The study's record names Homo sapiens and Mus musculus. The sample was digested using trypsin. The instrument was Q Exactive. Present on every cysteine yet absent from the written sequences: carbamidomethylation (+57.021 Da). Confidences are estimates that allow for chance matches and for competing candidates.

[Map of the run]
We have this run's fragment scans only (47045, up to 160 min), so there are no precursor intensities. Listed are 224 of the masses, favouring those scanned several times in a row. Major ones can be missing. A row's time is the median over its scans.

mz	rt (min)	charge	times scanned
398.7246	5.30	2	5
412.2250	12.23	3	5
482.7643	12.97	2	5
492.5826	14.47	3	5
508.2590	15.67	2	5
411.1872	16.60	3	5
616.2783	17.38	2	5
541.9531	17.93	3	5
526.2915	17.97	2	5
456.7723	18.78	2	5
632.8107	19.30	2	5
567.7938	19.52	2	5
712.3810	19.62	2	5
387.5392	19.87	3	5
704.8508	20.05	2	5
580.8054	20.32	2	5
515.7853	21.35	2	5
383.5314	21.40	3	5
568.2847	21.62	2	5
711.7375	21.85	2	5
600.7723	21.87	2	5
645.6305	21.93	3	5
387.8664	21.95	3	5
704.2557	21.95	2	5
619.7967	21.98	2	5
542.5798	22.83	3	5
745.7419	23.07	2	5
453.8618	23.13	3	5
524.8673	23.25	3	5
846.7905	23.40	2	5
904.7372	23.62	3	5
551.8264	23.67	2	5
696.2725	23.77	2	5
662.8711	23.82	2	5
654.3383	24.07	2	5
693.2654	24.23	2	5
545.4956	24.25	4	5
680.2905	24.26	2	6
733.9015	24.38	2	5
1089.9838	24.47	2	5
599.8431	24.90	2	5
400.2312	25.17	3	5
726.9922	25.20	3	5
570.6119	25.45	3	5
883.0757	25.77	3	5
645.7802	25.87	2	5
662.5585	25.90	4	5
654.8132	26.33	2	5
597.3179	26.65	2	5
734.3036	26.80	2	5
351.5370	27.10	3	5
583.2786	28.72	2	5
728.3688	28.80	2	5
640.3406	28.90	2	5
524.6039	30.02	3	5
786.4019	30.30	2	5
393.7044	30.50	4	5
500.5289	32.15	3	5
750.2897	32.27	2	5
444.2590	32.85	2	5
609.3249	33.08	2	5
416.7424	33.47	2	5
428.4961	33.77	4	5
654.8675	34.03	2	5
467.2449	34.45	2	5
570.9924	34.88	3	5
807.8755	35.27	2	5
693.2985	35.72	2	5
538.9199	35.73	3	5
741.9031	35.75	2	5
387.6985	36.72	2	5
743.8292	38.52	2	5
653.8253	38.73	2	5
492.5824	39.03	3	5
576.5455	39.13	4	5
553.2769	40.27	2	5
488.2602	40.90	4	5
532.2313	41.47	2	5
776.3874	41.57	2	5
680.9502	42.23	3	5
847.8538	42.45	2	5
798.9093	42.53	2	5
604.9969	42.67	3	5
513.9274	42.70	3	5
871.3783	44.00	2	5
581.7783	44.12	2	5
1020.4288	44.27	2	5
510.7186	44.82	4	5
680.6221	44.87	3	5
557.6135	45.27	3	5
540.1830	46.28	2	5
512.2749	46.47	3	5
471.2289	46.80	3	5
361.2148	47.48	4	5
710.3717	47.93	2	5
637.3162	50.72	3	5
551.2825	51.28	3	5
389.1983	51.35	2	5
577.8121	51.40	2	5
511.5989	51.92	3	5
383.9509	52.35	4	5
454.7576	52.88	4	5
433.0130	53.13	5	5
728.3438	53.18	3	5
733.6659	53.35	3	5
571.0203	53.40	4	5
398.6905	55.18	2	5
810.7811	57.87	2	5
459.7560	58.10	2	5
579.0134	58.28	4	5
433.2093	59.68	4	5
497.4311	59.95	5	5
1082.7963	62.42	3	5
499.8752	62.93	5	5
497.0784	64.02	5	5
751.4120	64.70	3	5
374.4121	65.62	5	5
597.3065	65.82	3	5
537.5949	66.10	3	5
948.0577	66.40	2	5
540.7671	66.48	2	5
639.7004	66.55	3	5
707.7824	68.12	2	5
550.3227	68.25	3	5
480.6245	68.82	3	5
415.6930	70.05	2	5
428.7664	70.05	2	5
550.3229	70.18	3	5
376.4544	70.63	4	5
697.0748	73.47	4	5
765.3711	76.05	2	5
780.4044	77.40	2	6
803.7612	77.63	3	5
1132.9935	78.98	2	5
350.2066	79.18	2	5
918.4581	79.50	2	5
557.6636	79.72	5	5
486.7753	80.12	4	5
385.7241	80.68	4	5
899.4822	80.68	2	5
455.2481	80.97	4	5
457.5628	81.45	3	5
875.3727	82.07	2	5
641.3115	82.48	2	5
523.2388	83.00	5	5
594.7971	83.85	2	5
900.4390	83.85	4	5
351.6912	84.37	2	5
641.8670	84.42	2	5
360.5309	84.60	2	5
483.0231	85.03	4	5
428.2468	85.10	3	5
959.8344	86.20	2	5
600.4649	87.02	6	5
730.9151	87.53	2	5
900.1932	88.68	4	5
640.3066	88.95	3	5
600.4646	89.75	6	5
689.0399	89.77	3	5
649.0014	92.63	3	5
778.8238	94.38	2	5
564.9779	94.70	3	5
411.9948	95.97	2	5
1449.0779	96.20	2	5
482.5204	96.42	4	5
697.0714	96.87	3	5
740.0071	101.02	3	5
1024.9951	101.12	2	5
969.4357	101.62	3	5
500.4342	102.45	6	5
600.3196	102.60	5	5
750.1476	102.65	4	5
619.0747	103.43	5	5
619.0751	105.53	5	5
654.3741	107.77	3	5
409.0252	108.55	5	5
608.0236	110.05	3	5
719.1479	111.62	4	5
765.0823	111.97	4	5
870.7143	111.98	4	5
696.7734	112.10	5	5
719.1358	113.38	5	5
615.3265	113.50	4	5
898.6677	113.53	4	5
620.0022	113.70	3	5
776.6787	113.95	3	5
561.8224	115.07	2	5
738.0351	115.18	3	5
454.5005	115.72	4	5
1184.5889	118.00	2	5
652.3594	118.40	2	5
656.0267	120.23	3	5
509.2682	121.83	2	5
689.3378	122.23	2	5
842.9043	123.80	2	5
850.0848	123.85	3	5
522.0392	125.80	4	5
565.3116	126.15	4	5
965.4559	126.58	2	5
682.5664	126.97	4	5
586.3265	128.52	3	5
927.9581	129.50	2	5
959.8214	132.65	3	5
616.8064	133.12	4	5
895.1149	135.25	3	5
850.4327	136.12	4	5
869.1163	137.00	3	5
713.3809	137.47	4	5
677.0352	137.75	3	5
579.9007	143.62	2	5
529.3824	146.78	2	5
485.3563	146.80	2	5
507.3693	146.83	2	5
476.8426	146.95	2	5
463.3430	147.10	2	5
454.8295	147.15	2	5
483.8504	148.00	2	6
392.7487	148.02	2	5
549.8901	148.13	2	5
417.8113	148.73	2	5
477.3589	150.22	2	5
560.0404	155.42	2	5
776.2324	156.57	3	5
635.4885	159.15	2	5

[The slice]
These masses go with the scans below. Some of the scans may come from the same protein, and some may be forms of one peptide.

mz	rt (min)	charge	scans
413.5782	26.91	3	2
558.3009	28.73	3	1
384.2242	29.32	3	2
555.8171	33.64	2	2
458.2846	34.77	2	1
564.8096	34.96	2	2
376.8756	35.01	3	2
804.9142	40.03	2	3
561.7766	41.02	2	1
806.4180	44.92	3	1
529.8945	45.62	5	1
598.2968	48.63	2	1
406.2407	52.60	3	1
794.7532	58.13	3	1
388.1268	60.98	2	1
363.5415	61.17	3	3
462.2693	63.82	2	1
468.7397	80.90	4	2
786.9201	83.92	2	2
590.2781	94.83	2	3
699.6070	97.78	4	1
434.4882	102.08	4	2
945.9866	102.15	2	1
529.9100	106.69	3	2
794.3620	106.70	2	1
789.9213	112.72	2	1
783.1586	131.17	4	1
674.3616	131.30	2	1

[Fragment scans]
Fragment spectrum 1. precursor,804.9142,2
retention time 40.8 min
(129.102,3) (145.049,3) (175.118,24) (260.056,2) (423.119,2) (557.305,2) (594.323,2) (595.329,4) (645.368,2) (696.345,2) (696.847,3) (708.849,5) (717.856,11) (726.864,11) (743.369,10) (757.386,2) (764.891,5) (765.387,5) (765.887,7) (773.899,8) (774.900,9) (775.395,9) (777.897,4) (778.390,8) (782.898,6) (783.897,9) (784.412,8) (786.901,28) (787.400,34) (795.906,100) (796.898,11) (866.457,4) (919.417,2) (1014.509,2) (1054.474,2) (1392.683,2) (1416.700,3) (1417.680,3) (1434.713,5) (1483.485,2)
Labelled peaks:
175.12 y(1)
557.31 b(5)
595.33 y(4)
708.85 b(12)-H2O++
717.86 b(12)++
743.37 b(7)
795.91 p-H2O++
866.46 y(6)
1014.51 b(9)
1416.70 b(12)-H2O
1417.68 b(12)-NH3
1434.71 b(12)
Sequence: LTRGEADRDTYRR
Certainty: strong
Source protein: Small ribosomal subunit protein eS10 (RPS10, P46783)

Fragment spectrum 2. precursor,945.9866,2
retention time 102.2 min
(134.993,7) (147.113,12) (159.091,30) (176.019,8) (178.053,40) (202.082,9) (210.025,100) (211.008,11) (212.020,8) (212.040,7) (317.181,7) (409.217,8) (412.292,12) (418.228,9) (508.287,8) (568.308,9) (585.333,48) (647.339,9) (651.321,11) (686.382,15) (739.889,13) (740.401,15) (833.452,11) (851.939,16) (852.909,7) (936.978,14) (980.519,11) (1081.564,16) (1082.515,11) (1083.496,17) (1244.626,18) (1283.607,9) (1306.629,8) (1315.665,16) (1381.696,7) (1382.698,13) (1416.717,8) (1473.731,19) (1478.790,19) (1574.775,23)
Labelled peaks:
147.11 y(1)
317.18 b(3)
418.23 b(4)
568.31 y(5)-NH3
585.33 y(5)
647.34 b(7)
686.38 y(6)
833.45 y(7)
851.94 y(15)++
936.98 p-H2O++
980.52 y(8)
1081.56 y(9)
1244.63 y(10)
1306.63 b(12)
1315.67 y(11)
1416.72 y(12)
1473.73 y(13)
1574.78 y(14)
Sequence: STKTGTAYTFFTPNNIK
Certainty: very strong
Source protein: Probable ATP-dependent RNA helicase DDX5 (DDX5, P17844)

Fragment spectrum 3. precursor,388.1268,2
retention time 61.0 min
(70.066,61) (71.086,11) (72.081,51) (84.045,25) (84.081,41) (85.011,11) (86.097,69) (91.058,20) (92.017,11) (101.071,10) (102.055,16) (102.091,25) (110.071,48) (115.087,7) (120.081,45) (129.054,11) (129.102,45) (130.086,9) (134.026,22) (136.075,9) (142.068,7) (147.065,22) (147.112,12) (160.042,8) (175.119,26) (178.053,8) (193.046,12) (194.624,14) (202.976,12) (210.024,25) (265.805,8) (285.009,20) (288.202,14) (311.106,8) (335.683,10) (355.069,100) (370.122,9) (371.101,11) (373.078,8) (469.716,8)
Labelled peaks: no ion series assigned
Sequence: unidentified

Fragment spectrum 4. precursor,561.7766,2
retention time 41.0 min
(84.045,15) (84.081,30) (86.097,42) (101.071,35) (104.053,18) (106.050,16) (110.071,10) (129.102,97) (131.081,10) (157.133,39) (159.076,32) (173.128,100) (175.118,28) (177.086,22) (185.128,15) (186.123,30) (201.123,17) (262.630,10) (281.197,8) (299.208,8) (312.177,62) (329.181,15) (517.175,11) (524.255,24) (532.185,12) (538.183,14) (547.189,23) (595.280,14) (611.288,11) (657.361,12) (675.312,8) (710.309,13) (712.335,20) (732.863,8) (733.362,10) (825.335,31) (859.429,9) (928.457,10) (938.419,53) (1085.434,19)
Labelled peaks:
84.05 imm. E-H2O
84.08 imm. K-NH3
86.10 imm. L/I
101.07 imm. Q
104.05 imm. M
106.05 y(1)
157.13 a(2)
159.08 y(2)-H2O
177.09 y(2)
185.13 b(2)
329.18 b(6)++
657.36 b(6)
859.43 b(8)
928.46 b(9)-H2O
938.42 y(9)
Sequence: ALSKQEMASAS
Certainty: very strong
Source protein: Heterogeneous nuclear ribonucleoprotein A1 (HNRNPA1, P09651) (or a close relative)

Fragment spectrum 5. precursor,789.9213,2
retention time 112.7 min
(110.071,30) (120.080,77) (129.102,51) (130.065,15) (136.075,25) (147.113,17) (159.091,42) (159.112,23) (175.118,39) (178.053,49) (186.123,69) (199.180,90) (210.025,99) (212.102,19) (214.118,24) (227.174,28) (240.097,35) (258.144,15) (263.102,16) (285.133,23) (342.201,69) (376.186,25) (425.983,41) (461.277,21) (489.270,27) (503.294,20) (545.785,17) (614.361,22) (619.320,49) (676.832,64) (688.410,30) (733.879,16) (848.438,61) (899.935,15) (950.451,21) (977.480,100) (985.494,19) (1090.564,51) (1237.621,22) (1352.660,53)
Labelled peaks:
120.08 imm. F
175.12 y(1)
186.12 internal-GK
199.18 a(2)
227.17 b(2)
263.10 internal-DF
342.20 b(3)
376.19 internal-IDF
461.28 a(4)
489.27 b(4)
503.29 y(4)
545.79 y(9)++
614.36 y(5)-NH3
619.32 y(10)++
676.83 y(11)++
688.41 y(6)
848.44 y(7)
977.48 y(8)
1090.56 y(9)
1237.62 y(10)
1352.66 y(11)
Sequence: LIDFLECGKTNLR
Certainty: very strong
Source protein: Probable ATP-dependent RNA helicase DDX5 (DDX5, P17844)

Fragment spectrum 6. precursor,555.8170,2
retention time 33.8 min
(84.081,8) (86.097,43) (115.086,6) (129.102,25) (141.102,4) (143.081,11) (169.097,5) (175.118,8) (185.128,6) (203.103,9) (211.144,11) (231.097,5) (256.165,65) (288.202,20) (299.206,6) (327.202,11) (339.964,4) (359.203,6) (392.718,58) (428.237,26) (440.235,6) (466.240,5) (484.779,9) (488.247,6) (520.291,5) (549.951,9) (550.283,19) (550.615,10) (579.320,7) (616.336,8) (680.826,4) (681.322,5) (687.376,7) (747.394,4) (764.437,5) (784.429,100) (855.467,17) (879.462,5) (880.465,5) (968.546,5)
Labelled peaks:
84.08 imm. K-NH3
86.10 imm. L/I
115.09 a(2)
141.10 internal-AP-CO
143.08 b(2)
169.10 internal-AP
175.12 y(1)
185.13 internal-AL
256.17 b(3)
299.21 a(4)
327.20 b(4)
359.20 y(3)
392.72 y(7)++
428.24 y(8)++
484.78 y(9)++
488.25 y(4)
520.29 y(10)++
616.34 y(5)
687.38 y(6)
784.43 y(7)
855.47 y(8)
968.55 y(9)
Sequence: AALAPAKESPR
Certainty: very strong
Source protein: Treacle protein (TCOF1, Q13428)

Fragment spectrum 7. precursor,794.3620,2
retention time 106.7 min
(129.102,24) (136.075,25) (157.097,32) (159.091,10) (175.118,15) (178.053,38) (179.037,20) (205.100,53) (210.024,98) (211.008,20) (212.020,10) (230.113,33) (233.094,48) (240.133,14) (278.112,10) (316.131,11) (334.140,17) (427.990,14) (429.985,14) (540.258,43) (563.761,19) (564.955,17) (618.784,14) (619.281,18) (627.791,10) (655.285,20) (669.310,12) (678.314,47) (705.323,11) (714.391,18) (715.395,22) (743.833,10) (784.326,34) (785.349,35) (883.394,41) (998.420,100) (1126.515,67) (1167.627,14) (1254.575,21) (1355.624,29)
Labelled peaks:
175.12 y(1)
205.10 a(2)
230.11 internal-TQ
233.09 b(2)
316.13 b(3)-H2O
334.14 b(3)
540.26 y(4)
563.76 y(9)++
618.78 y(10)-H2O++
619.28 y(10)-NH3++
627.79 y(10)++
655.29 y(5)
669.31 y(11)-H2O++
678.31 y(11)++
705.32 b(6)
743.83 y(12)++
784.33 y(6)
785.35 p-H2O++
883.39 y(7)
998.42 y(8)
1126.52 y(9)
1254.58 y(10)
1355.62 y(11)
Sequence: TMTQKDVEDMFSR
Certainty: very strong
Source protein: ELAV-like protein 1 (ELAVL1, Q15717)

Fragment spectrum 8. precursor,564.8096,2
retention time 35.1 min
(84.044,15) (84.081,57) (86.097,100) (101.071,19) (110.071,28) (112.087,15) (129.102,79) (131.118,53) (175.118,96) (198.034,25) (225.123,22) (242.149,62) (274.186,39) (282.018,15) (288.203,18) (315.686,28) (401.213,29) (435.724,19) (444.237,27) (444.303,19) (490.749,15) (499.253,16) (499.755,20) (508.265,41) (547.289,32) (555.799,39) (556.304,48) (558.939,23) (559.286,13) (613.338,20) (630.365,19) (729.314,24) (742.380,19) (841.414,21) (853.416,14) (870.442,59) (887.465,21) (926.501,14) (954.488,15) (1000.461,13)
Labelled peaks:
84.04 imm. E-H2O
86.10 imm. L/I
101.07 imm. Q
112.09 imm. R-NH3
175.12 y(1)
225.12 b(2)-NH3
242.15 b(2)
288.20 y(2)
315.69 y(5)++
435.72 y(7)-NH3++
444.24 y(7)++
444.30 y(3)
499.25 b(4)
499.76 y(8)-NH3++
508.27 y(8)++
555.80 p-H2O++
556.30 p-H2O++ M+1
613.34 y(5)-NH3
630.37 y(5)
742.38 y(6)-NH3
841.41 b(7)
870.44 y(7)-NH3
887.47 y(7)
926.50 a(8)
954.49 b(8)
Sequence: LQQEGERIR
Certainty: very strong
Source protein: Transcription initiation factor TFIID subunit 6 (TAF6, P49848)

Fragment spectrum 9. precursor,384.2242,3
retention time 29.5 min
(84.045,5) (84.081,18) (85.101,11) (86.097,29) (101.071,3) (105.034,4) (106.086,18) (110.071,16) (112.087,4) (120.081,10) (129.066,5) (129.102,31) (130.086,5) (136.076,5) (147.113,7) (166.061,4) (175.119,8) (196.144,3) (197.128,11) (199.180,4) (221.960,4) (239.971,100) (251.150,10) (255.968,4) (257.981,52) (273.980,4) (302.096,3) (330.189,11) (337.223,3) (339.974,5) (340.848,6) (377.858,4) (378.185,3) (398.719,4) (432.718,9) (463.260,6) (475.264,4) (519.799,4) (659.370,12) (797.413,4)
Labelled peaks:
84.05 imm. E-H2O
84.08 imm. K-NH3
86.10 imm. L/I
101.07 a(1)
110.07 imm. H
129.10 y(1)-H2O
130.09 y(1)-NH3
147.11 y(1)
330.19 y(6)++
337.22 b(3)-H2O
398.72 y(7)++
475.26 b(4)-NH3
659.37 y(6)
Sequence: QILHPEASKK
Certainty: strong
Source protein: Epithelial splicing regulatory protein 1 (ESRP1, Q6NXG1)

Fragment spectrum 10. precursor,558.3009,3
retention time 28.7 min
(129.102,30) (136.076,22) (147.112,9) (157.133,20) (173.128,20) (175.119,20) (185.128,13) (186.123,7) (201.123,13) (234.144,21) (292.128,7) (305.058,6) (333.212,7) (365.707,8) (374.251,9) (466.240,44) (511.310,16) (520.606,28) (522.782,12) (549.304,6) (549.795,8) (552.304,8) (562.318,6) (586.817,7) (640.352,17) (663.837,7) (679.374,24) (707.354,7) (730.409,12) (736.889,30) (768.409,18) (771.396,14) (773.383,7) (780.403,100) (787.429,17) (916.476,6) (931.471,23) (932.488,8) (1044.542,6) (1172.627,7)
Labelled peaks:
129.10 y(1)-H2O
147.11 y(1)
173.13 a(2)
186.12 internal-GK
201.12 b(2)
234.14 y(2)
333.21 y(3)
365.71 y(7)++
520.61 y(15)+++
562.32 y(5)
586.82 y(11)++
679.37 y(13)++
730.41 y(7)
736.89 y(14)++
771.40 y(15)-H2O++
780.40 y(15)++
787.43 y(8)
916.48 y(9)
1172.63 y(11)
Sequence: ISDGKKQEGPATQVSK
Certainty: very strong
Source protein: Treacle protein (TCOF1, Q13428)
Probable co-eluting peptide: ALYQEHAKR (2+, m/z 558.30): y(1) 175.12, b(2) 185.13, y(3) 374.25, y(4) 511.31, y(5) 640.35, y(6) 768.41, y(7) 931.47

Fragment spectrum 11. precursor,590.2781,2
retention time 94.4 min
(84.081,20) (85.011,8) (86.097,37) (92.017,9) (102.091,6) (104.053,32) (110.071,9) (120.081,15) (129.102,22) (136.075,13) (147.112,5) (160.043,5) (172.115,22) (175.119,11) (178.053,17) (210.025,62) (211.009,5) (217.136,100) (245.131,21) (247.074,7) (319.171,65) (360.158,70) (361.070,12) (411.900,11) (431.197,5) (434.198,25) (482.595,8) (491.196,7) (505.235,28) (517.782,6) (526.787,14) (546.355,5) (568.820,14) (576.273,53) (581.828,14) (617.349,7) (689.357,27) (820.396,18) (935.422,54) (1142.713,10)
Labelled peaks:
84.08 imm. K-NH3
86.10 imm. L/I
104.05 imm. M
129.10 y(1)-H2O
147.11 y(1)
360.16 b(4)
491.20 b(5)
505.24 y(4)
576.27 y(5)
689.36 y(6)
820.40 y(7)
Sequence: GTSNMIACPTK
Certainty: very strong
Source protein: Ankyrin repeat domain-containing protein 30B (ANKRD30B, Q9BXX2)

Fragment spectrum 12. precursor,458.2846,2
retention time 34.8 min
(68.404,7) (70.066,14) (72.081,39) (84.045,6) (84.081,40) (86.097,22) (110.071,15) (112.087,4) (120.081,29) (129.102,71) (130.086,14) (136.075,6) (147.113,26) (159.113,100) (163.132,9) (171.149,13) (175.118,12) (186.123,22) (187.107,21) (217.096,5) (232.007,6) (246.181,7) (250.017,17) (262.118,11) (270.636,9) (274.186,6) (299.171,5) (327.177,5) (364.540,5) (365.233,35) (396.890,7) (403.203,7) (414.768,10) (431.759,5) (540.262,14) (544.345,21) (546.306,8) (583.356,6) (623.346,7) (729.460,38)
Labelled peaks:
72.08 imm. V
84.05 imm. Q-NH3
84.08 imm. K-NH3
86.10 imm. L/I
129.10 y(1)-H2O
130.09 y(1)-NH3
147.11 y(1)
159.11 a(2)
186.12 internal-GK
187.11 b(2)
246.18 y(2)
299.17 internal-GLQ
365.23 y(7)++
414.77 y(8)++
544.35 y(5)
729.46 y(7)
Sequence: SVGKGLQVK
Certainty: very strong
Source protein: Treacle protein (TCOF1, Q13428)

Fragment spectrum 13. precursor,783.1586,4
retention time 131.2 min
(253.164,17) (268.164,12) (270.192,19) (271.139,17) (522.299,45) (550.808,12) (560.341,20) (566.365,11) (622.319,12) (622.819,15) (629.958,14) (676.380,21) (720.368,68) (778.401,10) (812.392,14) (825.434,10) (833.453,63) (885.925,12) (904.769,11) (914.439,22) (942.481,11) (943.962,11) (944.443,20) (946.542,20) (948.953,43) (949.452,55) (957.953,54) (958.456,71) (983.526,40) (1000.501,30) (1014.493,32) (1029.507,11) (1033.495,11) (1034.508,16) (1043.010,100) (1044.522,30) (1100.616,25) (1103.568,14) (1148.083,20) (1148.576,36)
Labelled peaks:
253.16 b(2)-NH3
268.16 internal-LGP
270.19 b(2)
522.30 y(9)++
550.81 y(10)++
560.34 y(5)
676.38 b(6)
720.37 y(6)
778.40 p-NH3++++
812.39 b(14)++
833.45 y(7)
885.93 b(15)++
914.44 b(16)++
946.54 y(8)
948.95 b(17)-H2O++
949.45 b(17)-NH3++
957.95 b(17)++
958.46 b(17)++ M+1
1014.49 b(18)++
1033.50 b(9)
1034.51 b(19)-NH3++
1043.01 b(19)++
1100.62 y(10)
1148.08 b(21)++
1148.58 b(21)++ M+1
Sequence: LRPPPDNQDAYRAEFGSLGPLLCSQVVK isolated at M+2
Certainty: strong
Source protein: Transcription initiation factor TFIID subunit 6 (TAF6, P49848)

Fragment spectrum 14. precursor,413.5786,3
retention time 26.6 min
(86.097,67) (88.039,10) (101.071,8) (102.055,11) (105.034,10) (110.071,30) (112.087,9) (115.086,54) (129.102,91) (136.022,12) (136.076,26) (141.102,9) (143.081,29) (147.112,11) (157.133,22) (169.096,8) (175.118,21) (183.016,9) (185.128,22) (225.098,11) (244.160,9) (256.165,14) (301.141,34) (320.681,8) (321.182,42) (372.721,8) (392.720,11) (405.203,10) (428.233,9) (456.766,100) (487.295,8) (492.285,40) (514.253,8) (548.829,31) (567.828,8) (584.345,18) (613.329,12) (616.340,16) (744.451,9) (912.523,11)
Against scan 6, the neutral mass is about 128.09 Da heavier. Shared peaks include that scan's b(2) and b(3). Moved by the same mass, divided by the ion's charge: that scan's y(3) to 487.30 (y(4) here), y(4) to 616.34 (y(5) here), y(7) to 912.52 (y(8) here), y(7)++ to 456.77 (y(8)++ here), y(8)++ to 492.29 (y(9)++ here).
Labelled peaks:
86.10 imm. L/I
102.06 imm. E
112.09 imm. R-NH3
115.09 a(2)
129.10 y(1)-H2O
141.10 internal-AP-CO
143.08 b(2)
147.11 y(1)
157.13 internal-AL-CO
169.10 internal-AP
185.13 internal-AL
256.17 b(3)
372.72 y(6)++
456.77 y(8)++
487.30 y(4)
492.29 y(9)++
548.83 y(10)++
584.35 y(11)++
616.34 y(5)
912.52 y(8)
Sequence: AALAPAKESPRK
Certainty: very strong
Source protein: Treacle protein (TCOF1, Q13428)

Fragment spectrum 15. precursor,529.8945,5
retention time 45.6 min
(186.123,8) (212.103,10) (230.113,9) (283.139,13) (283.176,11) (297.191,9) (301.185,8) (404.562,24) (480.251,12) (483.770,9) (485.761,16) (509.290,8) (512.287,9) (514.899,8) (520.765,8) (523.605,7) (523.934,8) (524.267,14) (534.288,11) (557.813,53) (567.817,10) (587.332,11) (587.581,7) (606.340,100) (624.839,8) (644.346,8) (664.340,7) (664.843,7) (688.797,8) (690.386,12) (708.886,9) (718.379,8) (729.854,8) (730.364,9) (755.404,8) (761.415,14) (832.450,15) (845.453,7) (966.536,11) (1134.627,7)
Labelled peaks:
186.12 internal-KG
212.10 b(3)-H2O
230.11 b(3)
283.14 b(4)-H2O
283.18 internal-PGK
297.19 internal-PAK
404.56 y(13)+++
509.29 y(11)++
534.29 y(5)
557.81 y(12)++
606.34 y(13)++
624.84 b(15)-H2O++
690.39 y(15)++
708.89 b(17)-H2O++
755.40 b(9)
761.42 y(8)
832.45 y(9)
Sequence: AASAPAKGTPGKGATPAPPGKAGAVASQTK
Certainty: strong
Source protein: Treacle protein (TCOF1, Q13428)

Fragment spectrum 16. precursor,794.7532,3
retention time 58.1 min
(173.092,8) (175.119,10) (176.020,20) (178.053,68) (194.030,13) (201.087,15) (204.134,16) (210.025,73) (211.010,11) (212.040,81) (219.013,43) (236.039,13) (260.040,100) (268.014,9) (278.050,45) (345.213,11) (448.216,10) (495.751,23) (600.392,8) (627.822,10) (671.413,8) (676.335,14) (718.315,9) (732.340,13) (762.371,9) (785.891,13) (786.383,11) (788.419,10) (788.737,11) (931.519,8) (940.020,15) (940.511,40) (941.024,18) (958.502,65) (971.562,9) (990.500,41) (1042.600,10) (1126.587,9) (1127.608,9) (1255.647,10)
Labelled peaks:
173.09 a(2)
201.09 b(2)
204.13 y(2)
627.82 y(12)++
788.42 p-NH3+++
931.52 y(18)-NH3++
940.02 y(18)++
Sequence: AEATEPLKSAKPGQEEDGPLKGK isolated at M+2
Certainty: weak
Source protein: Transcription initiation factor TFIID subunit 6 (TAF6, P49848), if the peptide is right

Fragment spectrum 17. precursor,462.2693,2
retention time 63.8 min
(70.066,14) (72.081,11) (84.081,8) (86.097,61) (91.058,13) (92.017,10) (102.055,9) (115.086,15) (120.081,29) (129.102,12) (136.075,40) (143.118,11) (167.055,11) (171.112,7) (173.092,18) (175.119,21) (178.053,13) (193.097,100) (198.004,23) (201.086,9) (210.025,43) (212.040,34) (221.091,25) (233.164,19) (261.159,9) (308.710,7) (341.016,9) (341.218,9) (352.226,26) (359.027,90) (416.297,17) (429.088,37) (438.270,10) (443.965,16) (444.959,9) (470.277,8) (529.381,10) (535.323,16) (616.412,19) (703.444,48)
Labelled peaks:
84.08 imm. K-NH3
86.10 imm. L/I
136.08 imm. Y
175.12 y(1)
193.10 a(2)
221.09 b(2)
308.71 y(5)++
352.23 y(6)++
416.30 y(3)
529.38 y(4)
616.41 y(5)
703.44 y(6)
Sequence: GYSSLLKR
Certainty: very strong
Source protein: Probable ATP-dependent RNA helicase DDX5 (DDX5, P17844)

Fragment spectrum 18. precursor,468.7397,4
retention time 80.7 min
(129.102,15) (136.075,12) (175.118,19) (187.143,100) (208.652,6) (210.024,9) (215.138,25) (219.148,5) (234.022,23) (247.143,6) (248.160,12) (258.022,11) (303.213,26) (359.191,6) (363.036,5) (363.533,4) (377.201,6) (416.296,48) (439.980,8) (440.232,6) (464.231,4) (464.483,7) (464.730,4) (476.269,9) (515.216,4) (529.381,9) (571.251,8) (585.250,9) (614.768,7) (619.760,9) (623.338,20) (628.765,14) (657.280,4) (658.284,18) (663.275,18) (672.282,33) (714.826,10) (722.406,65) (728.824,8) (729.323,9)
Compared with scan 17, this peptide measures about 948.41 Da heavier. The peaks in common include that scan's y(1), y(3) and y(4).
Labelled peaks:
136.08 imm. Y
175.12 y(1)
208.65 y(3)++
303.21 y(2)
416.30 y(3)
439.98 y(14)++++
440.23 y(14)++++ M+1
464.23 p-H2O++++
464.48 p-NH3++++
464.73 p-NH3++++ M+1
515.22 b(4)
529.38 y(4)
585.25 b(9)++
619.76 b(10)-H2O++
628.77 b(10)++
663.28 b(11)-H2O++
672.28 b(11)++
728.82 b(12)++
729.32 b(12)++ M+1
Sequence: DRENYDRGYSSLLKR
Certainty: very strong
Source protein: Probable ATP-dependent RNA helicase DDX5 (DDX5, P17844)

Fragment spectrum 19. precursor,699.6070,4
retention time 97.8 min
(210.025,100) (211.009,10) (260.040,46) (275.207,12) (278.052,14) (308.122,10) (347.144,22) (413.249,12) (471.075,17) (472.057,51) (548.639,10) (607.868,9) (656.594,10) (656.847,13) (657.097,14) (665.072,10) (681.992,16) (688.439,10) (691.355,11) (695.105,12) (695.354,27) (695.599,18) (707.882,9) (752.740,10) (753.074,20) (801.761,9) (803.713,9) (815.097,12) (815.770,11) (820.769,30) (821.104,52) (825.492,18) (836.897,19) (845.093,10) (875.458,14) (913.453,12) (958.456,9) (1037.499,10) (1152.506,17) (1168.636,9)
Labelled peaks: no ion series assigned
Sequence: not identified

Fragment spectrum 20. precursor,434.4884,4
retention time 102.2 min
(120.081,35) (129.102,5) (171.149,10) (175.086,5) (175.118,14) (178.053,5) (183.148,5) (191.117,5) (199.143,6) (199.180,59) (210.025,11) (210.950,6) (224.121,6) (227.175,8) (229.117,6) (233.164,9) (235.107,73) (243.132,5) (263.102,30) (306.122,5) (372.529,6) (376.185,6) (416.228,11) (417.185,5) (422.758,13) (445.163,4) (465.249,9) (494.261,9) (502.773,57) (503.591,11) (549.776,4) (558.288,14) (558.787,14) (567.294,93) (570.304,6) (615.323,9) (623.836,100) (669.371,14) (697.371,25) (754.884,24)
Against scan 5, the neutral mass is about 156.10 Da heavier. Recurring here: scan 5's b(2) and y(1). Moved by the same mass, divided by the ion's charge: scan 5's y(9)++ to 623.84 (y(10)++ here), y(10)++ to 697.37 (y(11)++ here), y(11)++ to 754.88 (y(12)++ here).
Labelled peaks:
120.08 imm. F
175.12 y(1)
199.18 a(2)
227.18 b(2)
229.12 internal-ID
235.11 internal-DF-CO
243.13 internal-LE
263.10 internal-DF
376.19 internal-IDF
416.23 y(10)+++
422.76 y(7)++
465.25 y(11)+++
494.26 y(8)-NH3++
502.77 y(8)++
503.59 y(12)+++
558.29 y(9)-H2O++
558.79 y(9)-NH3++
567.29 y(9)++
615.32 y(10)-NH3++
623.84 y(10)++
697.37 y(11)++
754.88 y(12)++
Sequence: LIDFLECGKTNLRR
Certainty: very strong
Source protein: Probable ATP-dependent RNA helicase DDX5 (DDX5, P17844)

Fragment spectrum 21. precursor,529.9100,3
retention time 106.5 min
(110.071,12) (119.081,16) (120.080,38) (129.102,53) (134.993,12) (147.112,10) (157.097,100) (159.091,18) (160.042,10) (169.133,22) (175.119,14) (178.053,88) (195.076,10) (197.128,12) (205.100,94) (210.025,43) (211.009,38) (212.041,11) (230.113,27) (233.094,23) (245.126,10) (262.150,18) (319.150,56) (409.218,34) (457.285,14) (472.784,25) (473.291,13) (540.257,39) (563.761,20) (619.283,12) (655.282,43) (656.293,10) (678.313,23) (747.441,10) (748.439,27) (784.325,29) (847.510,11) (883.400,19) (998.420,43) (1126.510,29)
The same neutral mass as scan 7, in a different charge state and at about the same time. The peaks in common include that scan's y(4), y(5), y(6), y(7), y(8), y(9), y(9)++ and y(11)++.
Labelled peaks:
120.08 imm. F
175.12 y(1)
205.10 a(2)
230.11 internal-TQ
233.09 b(2)
245.13 y(2)-NH3
262.15 y(2)
409.22 y(3)
540.26 y(4)
563.76 y(9)++
655.28 y(5)
678.31 y(11)++
784.33 y(6)
883.40 y(7)
998.42 y(8)
1126.51 y(9)
Sequence: TMTQKDVEDMFSR
Certainty: very strong
Source protein: ELAV-like protein 1 (ELAVL1, Q15717)

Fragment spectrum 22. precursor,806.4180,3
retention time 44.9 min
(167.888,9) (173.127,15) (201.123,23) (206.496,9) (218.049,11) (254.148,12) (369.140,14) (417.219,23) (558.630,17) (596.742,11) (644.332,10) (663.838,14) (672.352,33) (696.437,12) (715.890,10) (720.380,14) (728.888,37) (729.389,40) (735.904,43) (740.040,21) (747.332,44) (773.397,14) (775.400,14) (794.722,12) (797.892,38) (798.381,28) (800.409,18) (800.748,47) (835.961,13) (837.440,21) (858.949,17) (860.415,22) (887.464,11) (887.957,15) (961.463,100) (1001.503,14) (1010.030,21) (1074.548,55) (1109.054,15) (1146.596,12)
Labelled peaks:
173.13 a(2)
201.12 b(2)
254.15 b(3)-H2O
417.22 y(3)
644.33 b(6)
663.84 b(13)-NH3++
672.35 b(13)++
720.38 b(14)-NH3++
728.89 b(14)++
729.39 b(14)++ M+1
747.33 y(6)
773.40 y(21)+++
800.41 p-H2O+++
800.75 p-NH3+++
835.96 b(16)++
858.95 y(15)++
860.42 y(7)
887.46 y(16)++
961.46 y(8)
1074.55 y(9)
1109.05 y(20)++
Sequence: VTAEDKGTGNKNKITITNDQNR
Certainty: strong
Source protein: Endoplasmic reticulum chaperone BiP (HSPA5, P11021)

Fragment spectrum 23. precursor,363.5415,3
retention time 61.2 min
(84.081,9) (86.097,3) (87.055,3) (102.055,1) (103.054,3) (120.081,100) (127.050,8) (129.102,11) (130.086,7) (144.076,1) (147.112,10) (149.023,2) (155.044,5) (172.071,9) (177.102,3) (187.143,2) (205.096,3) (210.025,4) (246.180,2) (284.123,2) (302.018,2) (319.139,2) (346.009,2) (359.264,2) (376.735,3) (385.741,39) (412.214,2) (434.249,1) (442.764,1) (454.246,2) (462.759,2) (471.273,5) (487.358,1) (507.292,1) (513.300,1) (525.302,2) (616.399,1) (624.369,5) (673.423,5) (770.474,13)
Labelled peaks:
84.08 imm. K-NH3
86.10 imm. L/I
87.06 imm. N
102.06 imm. E
120.08 imm. F
129.10 y(1)-H2O
130.09 y(1)-NH3
144.08 internal-GN-CO
147.11 y(1)
172.07 internal-GN
177.10 a(2)
205.10 b(2)
246.18 y(2)
284.12 internal-PGE
319.14 b(3)
359.26 y(3)
376.74 y(7)-H2O++
385.74 y(7)++
412.21 internal-PGEK
434.25 y(8)-NH3++
442.76 y(8)++
471.27 y(9)++
487.36 y(4)
525.30 internal-PGEKL
616.40 y(5)
624.37 internal-PGEKLV
673.42 y(6)
770.47 y(7)
Sequence: FGNPGEKLVK
Certainty: very strong
Source protein: Probable ATP-dependent RNA helicase DDX5 (DDX5, P17844)

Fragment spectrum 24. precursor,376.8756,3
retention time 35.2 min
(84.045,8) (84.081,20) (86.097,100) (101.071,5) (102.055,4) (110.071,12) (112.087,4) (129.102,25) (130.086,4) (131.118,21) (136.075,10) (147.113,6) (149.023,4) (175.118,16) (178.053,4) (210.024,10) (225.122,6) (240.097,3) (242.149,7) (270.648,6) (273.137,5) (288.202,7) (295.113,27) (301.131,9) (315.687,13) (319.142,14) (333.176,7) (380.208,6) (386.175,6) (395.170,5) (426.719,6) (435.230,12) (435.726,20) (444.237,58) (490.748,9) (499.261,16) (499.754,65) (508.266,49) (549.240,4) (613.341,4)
Same neutral mass as scan 8, in a different charge state and at about the same time. Recurring here: that scan's b(2), y(1), y(2), y(5)++, y(7)++ and y(8)++.
Labelled peaks:
84.05 imm. E-H2O
86.10 imm. L/I
101.07 imm. Q
102.06 imm. E
112.09 imm. R-NH3
175.12 y(1)
225.12 b(2)-NH3
242.15 b(2)
288.20 y(2)
315.69 y(5)++
380.21 y(6)++
435.23 y(7)-H2O++
435.73 y(7)-NH3++
444.24 y(7)++
499.26 y(8)-H2O++
499.75 y(8)-NH3++
508.27 y(8)++
613.34 y(5)-NH3
Sequence: LQQEGERIR
Certainty: very strong
Source protein: Transcription initiation factor TFIID subunit 6 (TAF6, P49848)

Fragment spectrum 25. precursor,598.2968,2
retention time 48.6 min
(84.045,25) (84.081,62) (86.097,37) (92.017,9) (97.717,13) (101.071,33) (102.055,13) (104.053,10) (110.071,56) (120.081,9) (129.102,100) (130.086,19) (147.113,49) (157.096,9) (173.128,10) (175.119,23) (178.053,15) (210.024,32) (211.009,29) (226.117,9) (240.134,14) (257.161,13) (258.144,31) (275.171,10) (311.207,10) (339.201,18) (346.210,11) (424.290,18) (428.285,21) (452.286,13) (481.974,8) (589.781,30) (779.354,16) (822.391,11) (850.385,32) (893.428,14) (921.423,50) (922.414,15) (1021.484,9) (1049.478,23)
Labelled peaks:
84.05 imm. Q-NH3
84.08 imm. K-NH3
101.07 imm. Q
104.05 imm. M
120.08 imm. F
129.10 y(1)-H2O
130.09 y(1)-NH3
147.11 y(1)
257.16 y(2)-H2O
258.14 y(2)-NH3
275.17 y(2)
346.21 y(3)
589.78 p-NH3++
779.35 b(7)
822.39 a(8)
850.39 b(8)
893.43 a(9)
921.42 b(9)
1021.48 a(10)
1049.48 b(10)
Sequence: SADRAFMAAQK
Certainty: strong
Source protein: Epithelial splicing regulatory protein 1 (ESRP1, Q6NXG1)

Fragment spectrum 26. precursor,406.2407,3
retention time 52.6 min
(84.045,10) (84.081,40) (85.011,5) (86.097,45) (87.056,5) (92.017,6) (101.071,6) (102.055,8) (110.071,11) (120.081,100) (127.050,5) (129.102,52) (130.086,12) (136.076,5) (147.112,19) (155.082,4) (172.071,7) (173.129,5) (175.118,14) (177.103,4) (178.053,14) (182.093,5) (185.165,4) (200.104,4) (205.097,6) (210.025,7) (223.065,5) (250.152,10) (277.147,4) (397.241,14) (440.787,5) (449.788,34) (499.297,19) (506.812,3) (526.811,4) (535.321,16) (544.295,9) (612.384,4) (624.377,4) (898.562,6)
Against scan 23, the neutral mass is about 128.10 Da heavier. Shared peaks include scan 23's b(2) and y(1). Moved by the same mass, divided by the ion's charge: that scan's y(7) to 898.56 (y(8) here), y(7)++ to 449.79 (y(8)++ here), y(8)++ to 506.81 (y(9)++ here), y(9)++ to 535.32 (y(10)++ here).
Labelled peaks:
84.05 imm. E-H2O
84.08 imm. K-NH3
86.10 imm. L/I
87.06 imm. N
102.06 imm. E
120.08 imm. F
129.10 y(1)-H2O
130.09 y(1)-NH3
147.11 y(1)
155.08 internal-PG
172.07 internal-GN
177.10 a(2)
205.10 b(2)
440.79 y(8)-H2O++
449.79 y(8)++
506.81 y(9)++
526.81 y(10)-NH3++
535.32 y(10)++
898.56 y(8)
Sequence: FGNPGEKLVKK
Certainty: strong
Source protein: Probable ATP-dependent RNA helicase DDX5 (DDX5, P17844)

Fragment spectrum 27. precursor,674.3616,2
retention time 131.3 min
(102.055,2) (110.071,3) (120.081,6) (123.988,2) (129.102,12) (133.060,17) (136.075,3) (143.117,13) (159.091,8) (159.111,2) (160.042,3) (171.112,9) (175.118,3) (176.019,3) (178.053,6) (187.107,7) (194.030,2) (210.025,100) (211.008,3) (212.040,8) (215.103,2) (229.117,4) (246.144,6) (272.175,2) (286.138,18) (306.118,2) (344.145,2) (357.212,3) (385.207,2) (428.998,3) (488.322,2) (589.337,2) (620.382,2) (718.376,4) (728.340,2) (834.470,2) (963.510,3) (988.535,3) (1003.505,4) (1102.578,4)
Labelled peaks:
102.06 imm. E
120.08 imm. F
133.06 y(1)
143.12 a(2)
171.11 b(2)
229.12 y(2)-NH3
246.14 y(2)
286.14 b(3)
344.15 internal-DVE
357.21 a(4)
385.21 b(4)
488.32 internal-KFVI
728.34 b(7)
834.47 y(7)
963.51 y(8)
1003.51 b(9)
1102.58 b(10)
Sequence: GLDVEDVKFVIN
Certainty: very strong
Source protein: Probable ATP-dependent RNA helicase DDX5 (DDX5, P17844) (or a close relative)

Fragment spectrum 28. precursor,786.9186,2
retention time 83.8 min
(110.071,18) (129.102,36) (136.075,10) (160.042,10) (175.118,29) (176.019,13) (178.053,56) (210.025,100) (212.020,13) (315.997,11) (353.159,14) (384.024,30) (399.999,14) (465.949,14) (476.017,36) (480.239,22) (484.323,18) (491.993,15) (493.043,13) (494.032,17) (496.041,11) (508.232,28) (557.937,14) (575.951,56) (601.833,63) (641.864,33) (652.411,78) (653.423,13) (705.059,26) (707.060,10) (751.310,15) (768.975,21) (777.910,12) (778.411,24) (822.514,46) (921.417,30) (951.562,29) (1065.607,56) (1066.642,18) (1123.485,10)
Labelled peaks: no ion series assigned
Sequence: not identified

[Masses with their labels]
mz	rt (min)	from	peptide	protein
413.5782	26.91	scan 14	AALAPAKESPRK	TCOF1
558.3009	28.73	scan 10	ISDGKKQEGPATQVSK	TCOF1
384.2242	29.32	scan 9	QILHPEASKK	ESRP1
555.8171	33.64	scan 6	AALAPAKESPR	TCOF1
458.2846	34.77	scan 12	SVGKGLQVK	TCOF1
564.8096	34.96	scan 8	LQQEGERIR	TAF6
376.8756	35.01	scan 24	LQQEGERIR	TAF6
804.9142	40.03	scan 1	LTRGEADRDTYRR	RPS10
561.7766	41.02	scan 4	ALSKQEMASAS	HNRNPA1 (or a close relative)
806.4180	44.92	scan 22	VTAEDKGTGNKNKITITNDQNR	HSPA5
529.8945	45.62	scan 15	AASAPAKGTPGKGATPAPPGKAGAVASQTK	TCOF1
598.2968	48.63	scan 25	SADRAFMAAQK	ESRP1
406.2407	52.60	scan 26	FGNPGEKLVKK	DDX5
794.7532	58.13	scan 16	AEATEPLKSAKPGQEEDGPLKGK isolated at M+2 (uncertain)	TAF6, if the peptide is right
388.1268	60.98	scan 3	no label	-
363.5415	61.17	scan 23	FGNPGEKLVK	DDX5
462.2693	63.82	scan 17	GYSSLLKR	DDX5
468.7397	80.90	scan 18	DRENYDRGYSSLLKR	DDX5
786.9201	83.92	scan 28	no label	-
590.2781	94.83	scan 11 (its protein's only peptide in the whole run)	GTSNMIACPTK	ANKRD30B (rests on one peptide)
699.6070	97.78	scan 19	no label	-
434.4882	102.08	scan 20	LIDFLECGKTNLRR	DDX5
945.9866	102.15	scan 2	STKTGTAYTFFTPNNIK	DDX5
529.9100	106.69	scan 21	TMTQKDVEDMFSR	ELAVL1
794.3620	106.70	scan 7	TMTQKDVEDMFSR	ELAVL1
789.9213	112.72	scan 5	LIDFLECGKTNLR	DDX5
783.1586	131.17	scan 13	LRPPPDNQDAYRAEFGSLGPLLCSQVVK isolated at M+2	TAF6
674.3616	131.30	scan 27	GLDVEDVKFVIN	DDX5 (or a close relative)

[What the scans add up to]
- Scans 2, 5, 17, 18, 20, 23, 26 and 27: 8 peptides of Probable ATP-dependent RNA helicase DDX5 (DDX5, P17844). These scans cover residues 34-44, 228-241, 404-415, 435-451 and 510-524 of its 614 residues. 1 of the peptides could also come from a close relative.
- Scans 6, 10, 12, 14 and 15: 5 peptides of Treacle protein (TCOF1, Q13428). These scans cover residues 302-331, 717-725, 898-909 and 1049-1064 of its 1488 residues.
- Scans 8, 13 and 24: 2 peptides of Transcription initiation factor TFIID subunit 6 (TAF6, P49848). These scans cover residues 396-404 and 438-465 of its 677 residues. Scan 16 may belong here too.
- Scans 9 and 25: 2 peptides of Epithelial splicing regulatory protein 1 (ESRP1, Q6NXG1). These scans cover residues 116-125 and 497-507 of its 681 residues.